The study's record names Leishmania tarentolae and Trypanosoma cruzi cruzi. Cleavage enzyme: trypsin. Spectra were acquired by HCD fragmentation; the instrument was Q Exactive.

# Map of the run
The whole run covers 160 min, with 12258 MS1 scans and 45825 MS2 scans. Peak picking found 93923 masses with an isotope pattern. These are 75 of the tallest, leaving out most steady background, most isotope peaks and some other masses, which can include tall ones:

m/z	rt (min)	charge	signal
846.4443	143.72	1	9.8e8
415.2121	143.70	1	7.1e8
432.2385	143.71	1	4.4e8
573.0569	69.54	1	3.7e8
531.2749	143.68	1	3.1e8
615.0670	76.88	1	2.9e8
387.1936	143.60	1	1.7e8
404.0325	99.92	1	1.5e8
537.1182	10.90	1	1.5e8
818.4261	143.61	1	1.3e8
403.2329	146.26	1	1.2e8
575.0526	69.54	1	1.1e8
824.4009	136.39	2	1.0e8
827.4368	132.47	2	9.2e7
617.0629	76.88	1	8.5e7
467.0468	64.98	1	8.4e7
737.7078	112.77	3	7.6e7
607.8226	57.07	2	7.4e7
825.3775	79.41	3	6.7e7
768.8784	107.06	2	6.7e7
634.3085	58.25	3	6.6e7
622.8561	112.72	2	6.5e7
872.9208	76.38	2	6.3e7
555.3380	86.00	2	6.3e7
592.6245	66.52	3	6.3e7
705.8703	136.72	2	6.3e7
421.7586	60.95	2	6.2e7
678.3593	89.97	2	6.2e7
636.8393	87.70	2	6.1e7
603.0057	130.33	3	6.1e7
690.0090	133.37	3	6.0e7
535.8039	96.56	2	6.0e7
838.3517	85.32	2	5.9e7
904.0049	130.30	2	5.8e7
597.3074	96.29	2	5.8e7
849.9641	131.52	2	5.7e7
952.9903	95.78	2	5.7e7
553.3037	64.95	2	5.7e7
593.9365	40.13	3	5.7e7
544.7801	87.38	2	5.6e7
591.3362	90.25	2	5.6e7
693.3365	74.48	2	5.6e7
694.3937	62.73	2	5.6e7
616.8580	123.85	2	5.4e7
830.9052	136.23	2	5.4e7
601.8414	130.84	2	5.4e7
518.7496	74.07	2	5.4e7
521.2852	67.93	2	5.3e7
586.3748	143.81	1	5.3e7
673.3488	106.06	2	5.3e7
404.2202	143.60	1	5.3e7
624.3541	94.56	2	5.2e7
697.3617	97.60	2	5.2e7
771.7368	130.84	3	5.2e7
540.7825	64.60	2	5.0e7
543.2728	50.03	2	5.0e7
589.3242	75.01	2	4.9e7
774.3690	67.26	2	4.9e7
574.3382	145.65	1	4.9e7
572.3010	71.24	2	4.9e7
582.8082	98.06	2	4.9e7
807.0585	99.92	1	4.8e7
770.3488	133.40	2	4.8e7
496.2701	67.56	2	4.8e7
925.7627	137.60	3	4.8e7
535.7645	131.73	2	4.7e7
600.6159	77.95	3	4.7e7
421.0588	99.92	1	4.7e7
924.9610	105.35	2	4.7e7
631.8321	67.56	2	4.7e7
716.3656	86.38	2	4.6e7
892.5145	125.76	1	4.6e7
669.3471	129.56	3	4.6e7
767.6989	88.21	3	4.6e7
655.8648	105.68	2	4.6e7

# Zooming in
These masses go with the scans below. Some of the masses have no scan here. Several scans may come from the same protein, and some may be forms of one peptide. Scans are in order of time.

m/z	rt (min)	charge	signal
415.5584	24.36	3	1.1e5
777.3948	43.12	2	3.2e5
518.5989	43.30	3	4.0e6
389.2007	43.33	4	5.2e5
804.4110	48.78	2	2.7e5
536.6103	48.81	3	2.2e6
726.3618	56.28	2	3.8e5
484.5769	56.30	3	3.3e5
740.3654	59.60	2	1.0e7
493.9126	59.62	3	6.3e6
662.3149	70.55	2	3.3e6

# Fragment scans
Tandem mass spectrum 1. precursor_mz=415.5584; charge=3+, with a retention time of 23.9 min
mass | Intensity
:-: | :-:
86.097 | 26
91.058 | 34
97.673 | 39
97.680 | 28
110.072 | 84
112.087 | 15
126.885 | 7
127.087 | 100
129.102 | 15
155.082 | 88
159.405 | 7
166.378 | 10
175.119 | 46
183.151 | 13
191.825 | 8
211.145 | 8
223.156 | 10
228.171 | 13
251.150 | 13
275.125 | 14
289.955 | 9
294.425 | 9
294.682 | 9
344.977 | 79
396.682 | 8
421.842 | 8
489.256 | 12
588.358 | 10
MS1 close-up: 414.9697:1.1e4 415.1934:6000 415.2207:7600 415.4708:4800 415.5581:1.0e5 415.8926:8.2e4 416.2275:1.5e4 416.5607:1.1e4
Likeliest peptide: GPLHHDGVTRR
Confidence: 90%
Other contenders: -
Assigned peaks: 86.097: imm(L/I); 110.072: imm(H); 112.087: imm(R-NH3); 127.087: a2; 155.082: b2; 175.119: y1; 183.151: internal PL-CO; 211.145: internal PL; 223.156: internal LH-CO; 251.150: internal LH; 275.125: internal HH; 294.682: y5^2+; 489.256: y8^2+; 588.358: y5

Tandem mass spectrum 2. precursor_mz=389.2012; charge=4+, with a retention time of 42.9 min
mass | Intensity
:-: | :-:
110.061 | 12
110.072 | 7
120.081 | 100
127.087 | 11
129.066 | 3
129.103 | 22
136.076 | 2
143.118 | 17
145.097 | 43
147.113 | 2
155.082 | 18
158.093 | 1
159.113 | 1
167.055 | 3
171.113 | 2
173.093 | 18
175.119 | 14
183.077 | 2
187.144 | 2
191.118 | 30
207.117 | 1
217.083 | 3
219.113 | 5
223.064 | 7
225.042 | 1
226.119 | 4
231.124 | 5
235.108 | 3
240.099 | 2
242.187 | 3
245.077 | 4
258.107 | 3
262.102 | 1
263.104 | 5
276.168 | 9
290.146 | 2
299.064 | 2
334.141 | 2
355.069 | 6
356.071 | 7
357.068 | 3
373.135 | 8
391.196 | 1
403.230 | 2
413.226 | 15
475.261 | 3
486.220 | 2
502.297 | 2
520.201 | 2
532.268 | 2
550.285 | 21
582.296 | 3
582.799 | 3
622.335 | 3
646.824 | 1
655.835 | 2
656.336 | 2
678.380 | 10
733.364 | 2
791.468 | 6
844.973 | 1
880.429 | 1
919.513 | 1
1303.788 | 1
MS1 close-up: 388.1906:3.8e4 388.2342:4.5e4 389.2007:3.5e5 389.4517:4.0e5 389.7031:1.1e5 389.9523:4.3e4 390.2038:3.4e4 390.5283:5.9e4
Likeliest peptide: ATAFDEQLKHHTR
Confidence: 99%
Other contenders: -
Assigned peaks: 110.072: imm(H); 120.081: imm(F); 145.097: a2; 155.082: b2-H2O; 158.093: y1-NH3; 173.093: b2; 175.119: y1; 191.118: internal AF-CO; 207.117: y3^2+; 217.083: internal DE-CO; 219.113: internal AF; 226.119: b3-H2O; 235.108: internal FD-CO; 240.099: internal EQ-H2O; 242.187: internal LK; 245.077: internal DE; 258.107: internal EQ; 263.104: internal FD; 276.168: y2; 334.141: internal AFD; 373.135: internal DEQ; 391.196: b4; 413.226: y3; 486.220: internal DEQL; 520.201: internal FDEQ; 532.268: y4-H2O; 550.285: y4; 582.296: y9^2+; 582.799: y9^2+ isotope; 646.824: y10-H2O^2+; 655.835: y10^2+; 656.336: y10^2+ isotope; 678.380: y5; 733.364: y12-NH3^2+; 791.468: y6; 919.513: y7

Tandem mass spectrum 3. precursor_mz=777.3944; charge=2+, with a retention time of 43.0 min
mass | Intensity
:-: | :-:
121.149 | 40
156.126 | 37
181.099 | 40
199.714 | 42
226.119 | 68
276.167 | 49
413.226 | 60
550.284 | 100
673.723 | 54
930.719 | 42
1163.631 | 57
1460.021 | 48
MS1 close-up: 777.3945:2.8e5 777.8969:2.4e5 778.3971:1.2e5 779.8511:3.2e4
The same neutral mass as scan 2, in a different charge state and at about the same time. Shared peaks include scan 2's y2, y3 and y4.
Likeliest peptide: ATAFDEQLKHHTR
Confidence: 90%
Other contenders: -
Assigned peaks: 226.119: b3-H2O; 276.167: y2; 413.226: y3; 550.284: y4

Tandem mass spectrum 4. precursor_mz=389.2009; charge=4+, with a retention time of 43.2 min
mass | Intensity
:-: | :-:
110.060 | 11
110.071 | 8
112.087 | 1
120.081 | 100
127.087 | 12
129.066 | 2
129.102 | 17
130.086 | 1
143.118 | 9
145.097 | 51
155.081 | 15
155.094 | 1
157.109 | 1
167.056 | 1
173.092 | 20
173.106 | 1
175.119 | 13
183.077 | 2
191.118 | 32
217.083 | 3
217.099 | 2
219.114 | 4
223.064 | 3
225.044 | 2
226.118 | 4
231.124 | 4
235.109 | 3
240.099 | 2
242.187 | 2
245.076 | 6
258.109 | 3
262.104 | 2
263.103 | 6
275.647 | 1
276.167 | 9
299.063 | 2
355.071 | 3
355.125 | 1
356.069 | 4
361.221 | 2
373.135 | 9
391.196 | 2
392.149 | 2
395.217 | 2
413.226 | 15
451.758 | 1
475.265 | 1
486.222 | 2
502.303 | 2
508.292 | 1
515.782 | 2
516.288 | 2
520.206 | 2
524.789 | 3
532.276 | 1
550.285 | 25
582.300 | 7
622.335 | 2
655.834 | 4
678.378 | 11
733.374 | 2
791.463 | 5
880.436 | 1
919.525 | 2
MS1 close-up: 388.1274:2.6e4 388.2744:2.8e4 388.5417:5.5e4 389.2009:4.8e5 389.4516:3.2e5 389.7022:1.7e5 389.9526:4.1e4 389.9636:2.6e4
Same neutral mass as scan 3, at another charge and at about the same time. Shared peaks include scan 3's y2, y3 and y4.
Likeliest peptide: ATAFDEQLKHHTR
Confidence: 99%
Other contenders: -
Assigned peaks: 110.071: imm(H); 112.087: imm(R-NH3); 120.081: imm(F); 145.097: a2; 155.081: b2-H2O; 157.109: y1-H2O; 173.092: b2; 175.119: y1; 191.118: internal AF-CO; 217.083: internal DE-CO; 219.114: internal AF; 226.118: b3-H2O; 235.109: internal FD-CO; 240.099: internal EQ-H2O; 242.187: internal LK; 245.076: internal DE; 258.109: internal EQ; 263.103: internal FD; 275.647: y4^2+; 276.167: y2; 355.125: internal DEQ-H2O; 373.135: internal DEQ; 391.196: b4; 395.217: y3-H2O; 413.226: y3; 486.222: internal DEQL; 515.782: y8-H2O^2+; 516.288: y8-H2O^2+ isotope; 520.206: internal FDEQ; 524.789: y8^2+; 532.276: y4-H2O; 550.285: y4; 582.300: y9^2+; 655.834: y10^2+; 678.378: y5; 791.463: y6; 919.525: y7

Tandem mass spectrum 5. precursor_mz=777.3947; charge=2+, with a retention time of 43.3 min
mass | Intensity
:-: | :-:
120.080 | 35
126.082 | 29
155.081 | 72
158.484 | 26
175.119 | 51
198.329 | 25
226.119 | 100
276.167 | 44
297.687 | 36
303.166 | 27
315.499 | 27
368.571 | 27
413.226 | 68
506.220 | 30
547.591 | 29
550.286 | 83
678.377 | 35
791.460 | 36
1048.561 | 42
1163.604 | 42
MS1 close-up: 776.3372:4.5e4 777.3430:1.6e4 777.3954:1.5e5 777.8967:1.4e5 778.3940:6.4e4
The same neutral mass as scan 4, at another charge and at about the same time. Recurring here: that scan's y1, y2, y3, y4, y5 and y6.
Likeliest peptide: ATAFDEQLKHHTR
Confidence: 99%
Other contenders: -
Assigned peaks: 120.080: imm(F); 155.081: b2-H2O; 175.119: y1; 226.119: b3-H2O; 276.167: y2; 413.226: y3; 506.220: b5; 550.286: y4; 678.377: y5; 791.460: y6; 1048.561: y8; 1163.604: y9

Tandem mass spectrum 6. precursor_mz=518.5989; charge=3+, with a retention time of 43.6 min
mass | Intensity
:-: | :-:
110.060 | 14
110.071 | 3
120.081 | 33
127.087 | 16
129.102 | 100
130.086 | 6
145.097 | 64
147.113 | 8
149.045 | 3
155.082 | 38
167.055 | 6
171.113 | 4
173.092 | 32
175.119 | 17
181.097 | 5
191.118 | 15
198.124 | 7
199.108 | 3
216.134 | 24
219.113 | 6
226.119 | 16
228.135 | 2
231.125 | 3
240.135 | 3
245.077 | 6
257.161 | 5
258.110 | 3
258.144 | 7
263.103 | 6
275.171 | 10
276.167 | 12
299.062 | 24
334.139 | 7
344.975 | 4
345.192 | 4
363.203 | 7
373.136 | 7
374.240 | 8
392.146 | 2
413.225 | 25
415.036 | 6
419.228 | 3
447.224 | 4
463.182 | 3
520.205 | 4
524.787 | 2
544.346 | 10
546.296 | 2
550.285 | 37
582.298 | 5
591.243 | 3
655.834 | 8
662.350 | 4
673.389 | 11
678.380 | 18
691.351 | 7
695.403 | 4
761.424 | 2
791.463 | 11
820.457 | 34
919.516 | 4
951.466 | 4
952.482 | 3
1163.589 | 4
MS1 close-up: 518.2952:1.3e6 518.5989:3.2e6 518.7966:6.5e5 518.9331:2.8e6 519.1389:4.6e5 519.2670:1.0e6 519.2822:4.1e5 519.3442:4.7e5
The same neutral mass as scan 5, at another charge and at about the same time. The peaks in common include scan 5's y1, y2, y3, y4, y5, y6 and y9.
Likeliest peptide: ATAFDEQLKHHTR
Confidence: 99%
Other contenders: -
Assigned peaks: 110.071: imm(H); 120.081: imm(F); 145.097: a2; 155.082: b2-H2O; 173.092: b2; 175.119: y1; 191.118: internal AF-CO; 216.134: a3; 219.113: internal AF; 226.119: b3-H2O; 245.077: internal DE; 258.110: internal EQ; 263.103: internal FD; 276.167: y2; 334.139: internal AFD; 373.136: internal DEQ; 392.146: internal FDE; 413.225: y3; 463.182: internal AFDE; 520.205: internal FDEQ; 524.787: y8^2+; 550.285: y4; 582.298: y9^2+; 655.834: y10^2+; 678.380: y5; 691.351: y11^2+; 791.463: y6; 919.516: y7; 1163.589: y9

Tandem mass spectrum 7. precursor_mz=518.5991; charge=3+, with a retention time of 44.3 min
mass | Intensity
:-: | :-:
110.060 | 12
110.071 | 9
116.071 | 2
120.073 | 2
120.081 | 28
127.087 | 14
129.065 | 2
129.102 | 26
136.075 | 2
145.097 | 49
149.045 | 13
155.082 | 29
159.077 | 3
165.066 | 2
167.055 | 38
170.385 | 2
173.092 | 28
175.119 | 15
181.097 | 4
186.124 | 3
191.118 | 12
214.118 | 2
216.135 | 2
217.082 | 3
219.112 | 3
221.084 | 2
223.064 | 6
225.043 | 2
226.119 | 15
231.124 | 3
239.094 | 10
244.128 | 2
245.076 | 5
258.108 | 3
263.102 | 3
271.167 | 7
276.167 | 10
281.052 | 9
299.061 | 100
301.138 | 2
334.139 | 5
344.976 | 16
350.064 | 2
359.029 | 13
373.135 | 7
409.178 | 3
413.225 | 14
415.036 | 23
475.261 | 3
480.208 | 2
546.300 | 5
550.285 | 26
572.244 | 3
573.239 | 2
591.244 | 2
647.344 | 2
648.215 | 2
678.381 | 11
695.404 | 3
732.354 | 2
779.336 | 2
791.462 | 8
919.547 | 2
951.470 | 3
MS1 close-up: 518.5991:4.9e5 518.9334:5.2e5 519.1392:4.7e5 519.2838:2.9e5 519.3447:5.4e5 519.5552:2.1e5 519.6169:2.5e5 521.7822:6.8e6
The same neutral mass as scan 2, in a different charge state. Recurring here: that scan's b2, y1, y2, y3, y4, y5 and y6.
Likeliest peptide: ATAFDEQLKHHTR
Confidence: 99%
Other contenders: -
Assigned peaks: 110.071: imm(H); 120.081: imm(F); 145.097: a2; 155.082: b2-H2O; 173.092: b2; 175.119: y1; 216.135: a3; 226.119: b3-H2O; 244.128: b3; 276.167: y2; 334.139: internal AFD; 373.135: internal DEQ; 413.225: y3; 550.285: y4; 678.381: y5; 791.462: y6

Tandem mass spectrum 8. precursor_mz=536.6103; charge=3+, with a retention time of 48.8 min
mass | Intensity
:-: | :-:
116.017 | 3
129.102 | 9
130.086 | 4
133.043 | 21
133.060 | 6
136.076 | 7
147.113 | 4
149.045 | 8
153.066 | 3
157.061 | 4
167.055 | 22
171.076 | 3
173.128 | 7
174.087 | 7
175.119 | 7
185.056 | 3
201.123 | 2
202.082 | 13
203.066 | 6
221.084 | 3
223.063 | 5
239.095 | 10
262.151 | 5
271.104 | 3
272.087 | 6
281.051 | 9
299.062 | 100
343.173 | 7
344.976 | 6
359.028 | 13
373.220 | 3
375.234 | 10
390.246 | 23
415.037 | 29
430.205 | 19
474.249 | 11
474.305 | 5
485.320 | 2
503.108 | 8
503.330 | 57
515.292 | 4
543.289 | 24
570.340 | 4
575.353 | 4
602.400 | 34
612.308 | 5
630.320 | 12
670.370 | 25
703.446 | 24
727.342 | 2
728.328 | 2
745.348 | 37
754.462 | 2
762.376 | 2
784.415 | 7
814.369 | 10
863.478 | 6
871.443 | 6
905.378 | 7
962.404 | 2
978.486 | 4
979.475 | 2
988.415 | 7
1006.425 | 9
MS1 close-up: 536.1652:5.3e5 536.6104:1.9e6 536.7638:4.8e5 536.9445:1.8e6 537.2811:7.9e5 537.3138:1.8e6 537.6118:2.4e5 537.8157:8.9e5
Likeliest peptide: RADSLSDC[Carbamidomethyl]TVISRK
Confidence: 99%
Other contenders: -
Assigned peaks: 129.102: y1-H2O; 130.086: y1-NH3; 133.043: imm(C(cam)); 147.113: y1; 173.128: internal SL-CO; 185.056: internal DS-H2O; 201.123: internal SL; 203.066: internal DS; 343.173: b3; 373.220: y3-NH3; 390.246: y3; 430.205: b4; 485.320: y4-H2O; 503.330: y4; 515.292: a5; 543.289: b5; 602.400: y5; 612.308: b6-H2O; 630.320: b6; 703.446: y6; 727.342: b7-H2O; 745.348: b7; 863.478: y7; 905.378: b8; 988.415: b9-H2O; 1006.425: b9
Apparently also in the isolation window: NSSNPVPAMR/2 at m/z 536.76, with 175.119: y1; 202.082: b2; 474.249: y4; 670.370: y6; 784.415: y7; 871.443: y8

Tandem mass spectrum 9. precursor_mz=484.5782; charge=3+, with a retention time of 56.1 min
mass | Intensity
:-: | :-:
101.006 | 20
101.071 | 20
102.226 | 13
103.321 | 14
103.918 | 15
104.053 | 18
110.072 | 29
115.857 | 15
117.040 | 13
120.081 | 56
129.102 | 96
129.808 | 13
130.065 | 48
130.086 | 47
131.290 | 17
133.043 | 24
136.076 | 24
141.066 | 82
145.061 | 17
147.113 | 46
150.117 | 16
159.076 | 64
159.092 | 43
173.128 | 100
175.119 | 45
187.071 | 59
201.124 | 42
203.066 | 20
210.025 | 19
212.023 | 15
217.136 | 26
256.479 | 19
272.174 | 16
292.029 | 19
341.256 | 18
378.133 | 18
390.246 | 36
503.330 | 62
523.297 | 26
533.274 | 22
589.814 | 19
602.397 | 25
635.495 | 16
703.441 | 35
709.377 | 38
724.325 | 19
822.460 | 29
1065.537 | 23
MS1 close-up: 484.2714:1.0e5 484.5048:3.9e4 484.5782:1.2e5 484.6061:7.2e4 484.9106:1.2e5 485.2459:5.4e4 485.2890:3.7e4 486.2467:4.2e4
Against scan 8, this peptide measures about 156.10 Da lighter. Shared peaks include scan 8's y1, y3, y4, y5 and y6. Shifted by that mass: scan 8's b3 to 187.071 (b2 here).
Likeliest peptide: ADSLSDC[Carbamidomethyl]TVISRK
Confidence: 99%
Other contenders: -
Assigned peaks: 129.102: y1-H2O; 130.086: y1-NH3; 133.043: imm(C(cam)); 147.113: y1; 159.076: a2; 187.071: b2; 390.246: y3; 503.330: y4; 533.274: y9^2+; 589.814: y10^2+; 602.397: y5; 703.441: y6; 1065.537: y9

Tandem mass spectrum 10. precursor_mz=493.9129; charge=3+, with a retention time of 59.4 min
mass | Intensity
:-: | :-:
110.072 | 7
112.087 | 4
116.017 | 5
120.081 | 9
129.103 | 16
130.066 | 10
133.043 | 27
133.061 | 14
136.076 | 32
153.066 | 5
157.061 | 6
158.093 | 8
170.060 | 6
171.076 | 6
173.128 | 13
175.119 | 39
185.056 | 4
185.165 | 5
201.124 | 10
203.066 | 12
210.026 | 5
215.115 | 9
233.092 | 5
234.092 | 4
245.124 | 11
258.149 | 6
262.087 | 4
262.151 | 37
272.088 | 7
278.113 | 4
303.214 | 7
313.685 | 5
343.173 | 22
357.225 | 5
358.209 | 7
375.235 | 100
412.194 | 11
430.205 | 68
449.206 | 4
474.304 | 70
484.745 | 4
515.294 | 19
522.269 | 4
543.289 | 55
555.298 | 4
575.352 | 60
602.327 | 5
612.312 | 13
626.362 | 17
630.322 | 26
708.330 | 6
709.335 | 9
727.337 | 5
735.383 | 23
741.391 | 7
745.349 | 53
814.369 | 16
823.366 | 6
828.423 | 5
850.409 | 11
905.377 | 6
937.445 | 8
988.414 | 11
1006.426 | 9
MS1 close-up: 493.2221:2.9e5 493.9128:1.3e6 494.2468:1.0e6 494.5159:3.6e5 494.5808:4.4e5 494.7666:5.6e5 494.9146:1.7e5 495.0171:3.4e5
Compared with scan 8, this peptide measures about 128.09 Da lighter. Shared peaks include that scan's b3, b4, b5, b6, b7, b8 and b9. Moved by the same mass: scan 8's y3 to 262.151 (y2 here), y4 to 375.235 (y3 here), y5 to 474.304 (y4 here), y6 to 575.352 (y5 here), y7 to 735.383 (y6 here).
Likeliest peptide: RADSLSDC[Carbamidomethyl]TVISR
Confidence: 99%
Other contenders: -
Assigned peaks: 112.087: imm(R-NH3); 133.043: imm(C(cam)); 158.093: y1-NH3; 173.128: internal SL-CO; 175.119: y1; 185.056: internal DS-H2O; 201.124: internal SL; 203.066: internal DS; 234.092: internal C[Carbamidomethyl]T-CO; 245.124: y2-NH3; 262.087: internal C[Carbamidomethyl]T; 262.151: y2; 343.173: b3; 357.225: y3-H2O; 358.209: y3-NH3; 375.235: y3; 412.194: b4-H2O; 430.205: b4; 474.304: y4; 515.294: a5; 543.289: b5; 575.352: y5; 602.327: a6; 612.312: b6-H2O; 630.322: b6; 727.337: b7-H2O; 735.383: y6; 745.349: b7; 850.409: y7; 905.377: b8; 937.445: y8; 988.414: b9-H2O; 1006.426: b9

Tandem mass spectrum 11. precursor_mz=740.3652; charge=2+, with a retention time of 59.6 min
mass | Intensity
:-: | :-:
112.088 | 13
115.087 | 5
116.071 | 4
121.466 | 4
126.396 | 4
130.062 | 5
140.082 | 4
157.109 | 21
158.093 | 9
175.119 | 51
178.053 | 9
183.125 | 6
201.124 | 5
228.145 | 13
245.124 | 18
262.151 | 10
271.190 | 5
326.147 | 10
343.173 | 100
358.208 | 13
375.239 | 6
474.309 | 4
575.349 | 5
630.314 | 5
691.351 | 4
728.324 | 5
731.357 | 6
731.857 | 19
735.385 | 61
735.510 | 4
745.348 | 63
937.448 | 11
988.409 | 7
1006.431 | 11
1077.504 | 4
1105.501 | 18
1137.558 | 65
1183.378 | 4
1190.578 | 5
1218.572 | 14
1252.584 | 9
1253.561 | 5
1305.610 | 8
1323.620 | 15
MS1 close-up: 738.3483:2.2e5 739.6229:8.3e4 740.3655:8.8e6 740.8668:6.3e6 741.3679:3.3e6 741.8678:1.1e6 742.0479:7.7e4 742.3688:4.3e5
The same neutral mass as scan 10, at another charge and at about the same time. Recurring here: that scan's b9, y1, y2, y3, y4, y5, y6 and y8.
Likeliest peptide: RADSLSDC[Carbamidomethyl]TVISR
Confidence: 99%
Other contenders: -
Assigned peaks: 112.088: imm(R-NH3); 157.109: y1-H2O; 158.093: y1-NH3; 175.119: y1; 201.124: internal SL; 228.145: b2; 245.124: y2-NH3; 262.151: y2; 326.147: b3-NH3; 343.173: b3; 358.208: y3-NH3; 375.239: y3; 474.309: y4; 575.349: y5; 630.314: b6; 728.324: b7-NH3; 731.357: precursor-H2O^2+; 731.857: precursor-NH3^2+; 735.385: y6; 745.348: b7; 937.448: y8; 988.409: b9-H2O; 1006.431: b9; 1077.504: a10; 1105.501: b10; 1137.558: y10; 1190.578: a11; 1218.572: b11; 1252.584: y11; 1305.610: b12; 1323.620: y12

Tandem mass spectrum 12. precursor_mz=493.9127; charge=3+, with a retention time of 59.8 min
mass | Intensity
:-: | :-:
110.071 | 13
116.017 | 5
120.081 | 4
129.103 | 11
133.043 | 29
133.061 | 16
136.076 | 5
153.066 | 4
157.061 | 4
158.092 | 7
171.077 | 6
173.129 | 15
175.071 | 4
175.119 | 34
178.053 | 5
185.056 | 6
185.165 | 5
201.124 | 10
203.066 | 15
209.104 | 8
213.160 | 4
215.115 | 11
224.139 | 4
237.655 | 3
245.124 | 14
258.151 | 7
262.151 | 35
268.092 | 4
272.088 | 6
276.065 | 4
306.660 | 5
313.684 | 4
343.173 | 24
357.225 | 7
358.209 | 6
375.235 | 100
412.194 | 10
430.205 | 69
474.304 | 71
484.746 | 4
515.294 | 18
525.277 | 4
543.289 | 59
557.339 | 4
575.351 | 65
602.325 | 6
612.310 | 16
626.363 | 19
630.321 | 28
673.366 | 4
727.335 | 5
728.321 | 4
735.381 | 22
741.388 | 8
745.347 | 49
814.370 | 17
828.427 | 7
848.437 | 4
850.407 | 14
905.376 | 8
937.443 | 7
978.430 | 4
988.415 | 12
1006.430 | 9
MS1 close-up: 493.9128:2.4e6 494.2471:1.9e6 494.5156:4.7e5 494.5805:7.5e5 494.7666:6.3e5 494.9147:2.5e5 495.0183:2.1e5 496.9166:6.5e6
The same neutral mass as scan 11, in a different charge state and at about the same time. Recurring here: that scan's b9, y1, y2, y3, y4, y5, y6 and y8.
Likeliest peptide: RADSLSDC[Carbamidomethyl]TVISR
Confidence: 99%
Other contenders: -
Assigned peaks: 133.043: imm(C(cam)); 158.092: y1-NH3; 173.129: internal SL-CO; 175.071: internal DS-CO; 175.119: y1; 185.056: internal DS-H2O; 185.165: internal VI-CO; 201.124: internal SL; 203.066: internal DS; 213.160: internal VI; 237.655: y4^2+; 245.124: y2-NH3; 262.151: y2; 276.065: internal DC[Carbamidomethyl]; 306.660: b6-H2O^2+; 343.173: b3; 357.225: y3-H2O; 358.209: y3-NH3; 375.235: y3; 412.194: b4-H2O; 430.205: b4; 474.304: y4; 515.294: a5; 525.277: b5-H2O; 543.289: b5; 557.339: y5-H2O; 575.351: y5; 602.325: a6; 612.310: b6-H2O; 630.321: b6; 727.335: b7-H2O; 728.321: b7-NH3; 735.381: y6; 745.347: b7; 850.407: y7; 905.376: b8; 937.443: y8; 978.430: a9; 988.415: b9-H2O; 1006.430: b9

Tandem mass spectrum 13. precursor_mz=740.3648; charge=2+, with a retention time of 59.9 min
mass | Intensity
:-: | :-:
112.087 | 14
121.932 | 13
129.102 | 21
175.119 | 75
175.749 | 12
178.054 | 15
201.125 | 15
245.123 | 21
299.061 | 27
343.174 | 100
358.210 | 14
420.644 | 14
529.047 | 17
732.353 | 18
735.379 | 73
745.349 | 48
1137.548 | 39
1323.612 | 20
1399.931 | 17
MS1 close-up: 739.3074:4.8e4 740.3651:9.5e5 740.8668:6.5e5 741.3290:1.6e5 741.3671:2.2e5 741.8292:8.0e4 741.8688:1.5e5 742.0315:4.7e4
The same precursor as scan 11 and at about the same time. Shared peaks include that scan's b3, b7, y1, y6, y10 and y12.
Likeliest peptide: RADSLSDC[Carbamidomethyl]TVISR
Confidence: 90%
Other contenders: -
Assigned peaks: 112.087: imm(R-NH3); 175.119: y1; 245.123: y2-NH3; 343.174: b3; 358.210: y3-NH3; 735.379: y6; 745.349: b7; 1137.548: y10; 1323.612: y12

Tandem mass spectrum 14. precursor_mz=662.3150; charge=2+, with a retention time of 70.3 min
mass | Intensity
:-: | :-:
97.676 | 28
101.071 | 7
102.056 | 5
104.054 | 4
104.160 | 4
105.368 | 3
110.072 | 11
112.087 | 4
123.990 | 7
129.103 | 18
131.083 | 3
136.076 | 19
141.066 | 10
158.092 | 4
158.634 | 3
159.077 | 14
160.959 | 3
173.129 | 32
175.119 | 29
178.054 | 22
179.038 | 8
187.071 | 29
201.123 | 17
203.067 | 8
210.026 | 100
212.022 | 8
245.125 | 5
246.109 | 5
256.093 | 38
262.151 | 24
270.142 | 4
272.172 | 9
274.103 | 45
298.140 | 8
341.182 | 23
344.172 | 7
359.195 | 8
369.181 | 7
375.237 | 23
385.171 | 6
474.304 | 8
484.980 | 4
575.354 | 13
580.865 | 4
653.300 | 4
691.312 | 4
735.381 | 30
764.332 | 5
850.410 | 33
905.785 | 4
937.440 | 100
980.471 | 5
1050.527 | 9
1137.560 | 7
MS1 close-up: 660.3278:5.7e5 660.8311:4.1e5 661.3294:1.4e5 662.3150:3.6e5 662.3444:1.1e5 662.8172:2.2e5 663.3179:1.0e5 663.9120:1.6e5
Against scan 9, this peptide measures about 128.10 Da lighter. Recurring here: that scan's b2. Moved by the same mass: that scan's y3 to 262.151 (y2 here), y4 to 375.237 (y3 here), y5 to 474.304 (y4 here), y6 to 575.354 (y5 here), y9 to 937.440 (y8 here).
Likeliest peptide: ADSLSDC[Carbamidomethyl]TVISR
Confidence: 99%
Other contenders: -
Assigned peaks: 112.087: imm(R-NH3); 158.092: y1-NH3; 159.077: a2; 173.129: internal SL-CO; 175.119: y1; 187.071: b2; 201.123: internal SL; 203.067: internal DS; 245.125: y2-NH3; 246.109: a3; 256.093: b3-H2O; 262.151: y2; 274.103: b3; 369.181: b4-H2O; 375.237: y3; 474.304: y4; 575.354: y5; 735.381: y6; 850.410: y7; 937.440: y8; 1050.527: y9; 1137.560: y10

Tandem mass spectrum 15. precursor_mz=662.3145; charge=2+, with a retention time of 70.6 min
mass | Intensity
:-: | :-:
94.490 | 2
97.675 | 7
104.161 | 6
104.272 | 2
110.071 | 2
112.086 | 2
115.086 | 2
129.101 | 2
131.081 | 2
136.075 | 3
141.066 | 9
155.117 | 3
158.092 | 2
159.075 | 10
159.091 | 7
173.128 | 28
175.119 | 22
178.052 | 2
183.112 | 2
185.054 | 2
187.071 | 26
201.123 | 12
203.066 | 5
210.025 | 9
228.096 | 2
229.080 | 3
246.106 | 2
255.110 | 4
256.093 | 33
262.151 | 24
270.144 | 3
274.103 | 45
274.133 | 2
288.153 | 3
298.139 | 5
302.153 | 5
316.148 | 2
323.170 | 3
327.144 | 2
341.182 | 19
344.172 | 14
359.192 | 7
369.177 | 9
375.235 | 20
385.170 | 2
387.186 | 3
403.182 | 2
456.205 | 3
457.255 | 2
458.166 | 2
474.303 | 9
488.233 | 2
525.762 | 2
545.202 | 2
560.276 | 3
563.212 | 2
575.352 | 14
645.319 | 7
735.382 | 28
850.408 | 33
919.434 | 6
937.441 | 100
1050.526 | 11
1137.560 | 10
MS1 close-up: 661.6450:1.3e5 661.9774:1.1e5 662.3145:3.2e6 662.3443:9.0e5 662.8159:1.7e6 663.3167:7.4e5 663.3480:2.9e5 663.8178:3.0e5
The same precursor as scan 14 and at about the same time. Shared peaks include scan 14's y3, y4, y5, y6, y7, y8, y9 and y10.
Likeliest peptide: ADSLSDC[Carbamidomethyl]TVISR
Confidence: 99%
Other contenders: -
Assigned peaks: 112.086: imm(R-NH3); 158.092: y1-NH3; 159.075: a2; 173.128: internal SL-CO; 175.119: y1; 183.112: internal SL-H2O; 185.054: internal DS-H2O; 187.071: b2; 201.123: internal SL; 203.066: internal DS; 246.106: a3; 256.093: b3-H2O; 262.151: y2; 270.144: internal SLS-H2O; 274.103: b3; 288.153: internal SLS; 298.139: internal DSL-H2O; 316.148: internal DSL; 359.192: y6-H2O^2+; 369.177: b4-H2O; 375.235: y3; 387.186: b4; 403.182: internal DSLS; 456.205: b5-H2O; 474.303: y4; 525.762: y9^2+; 560.276: y10-H2O^2+; 575.352: y5; 735.382: y6; 850.408: y7; 919.434: y8-H2O; 937.441: y8; 1050.526: y9; 1137.560: y10

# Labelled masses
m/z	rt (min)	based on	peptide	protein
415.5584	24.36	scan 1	GPLHHDGVTRR	G domain-containing protein (A0A640KTU8)
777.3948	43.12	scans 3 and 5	ATAFDEQLKHHTR	G domain-containing protein (A0A640KTU8)
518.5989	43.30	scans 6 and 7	ATAFDEQLKHHTR	G domain-containing protein (A0A640KTU8)
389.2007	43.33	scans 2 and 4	ATAFDEQLKHHTR	G domain-containing protein (A0A640KTU8)
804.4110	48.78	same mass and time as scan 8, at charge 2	RADSLSDC[Carbamidomethyl]TVISRK	G domain-containing protein (A0A640KTU8)
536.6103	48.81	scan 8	RADSLSDC[Carbamidomethyl]TVISRK	G domain-containing protein (A0A640KTU8)
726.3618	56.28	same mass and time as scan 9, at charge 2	ADSLSDC[Carbamidomethyl]TVISRK	G domain-containing protein (A0A640KTU8)
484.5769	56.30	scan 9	ADSLSDC[Carbamidomethyl]TVISRK	G domain-containing protein (A0A640KTU8)
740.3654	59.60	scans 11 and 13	RADSLSDC[Carbamidomethyl]TVISR	G domain-containing protein (A0A640KTU8)
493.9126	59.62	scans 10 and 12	RADSLSDC[Carbamidomethyl]TVISR	G domain-containing protein (A0A640KTU8)
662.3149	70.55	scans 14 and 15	ADSLSDC[Carbamidomethyl]TVISR	G domain-containing protein (A0A640KTU8)

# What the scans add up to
- Scans 1, 2, 3, 4, 5, 6, 7, 8, 9, 10, 11, 12, 13, 14 and 15: 6 peptides of G domain-containing protein (LtaPh_3551800, A0A640KTU8). These scans cover residues 409-419, 427-440 and 447-459 of its 464 residues.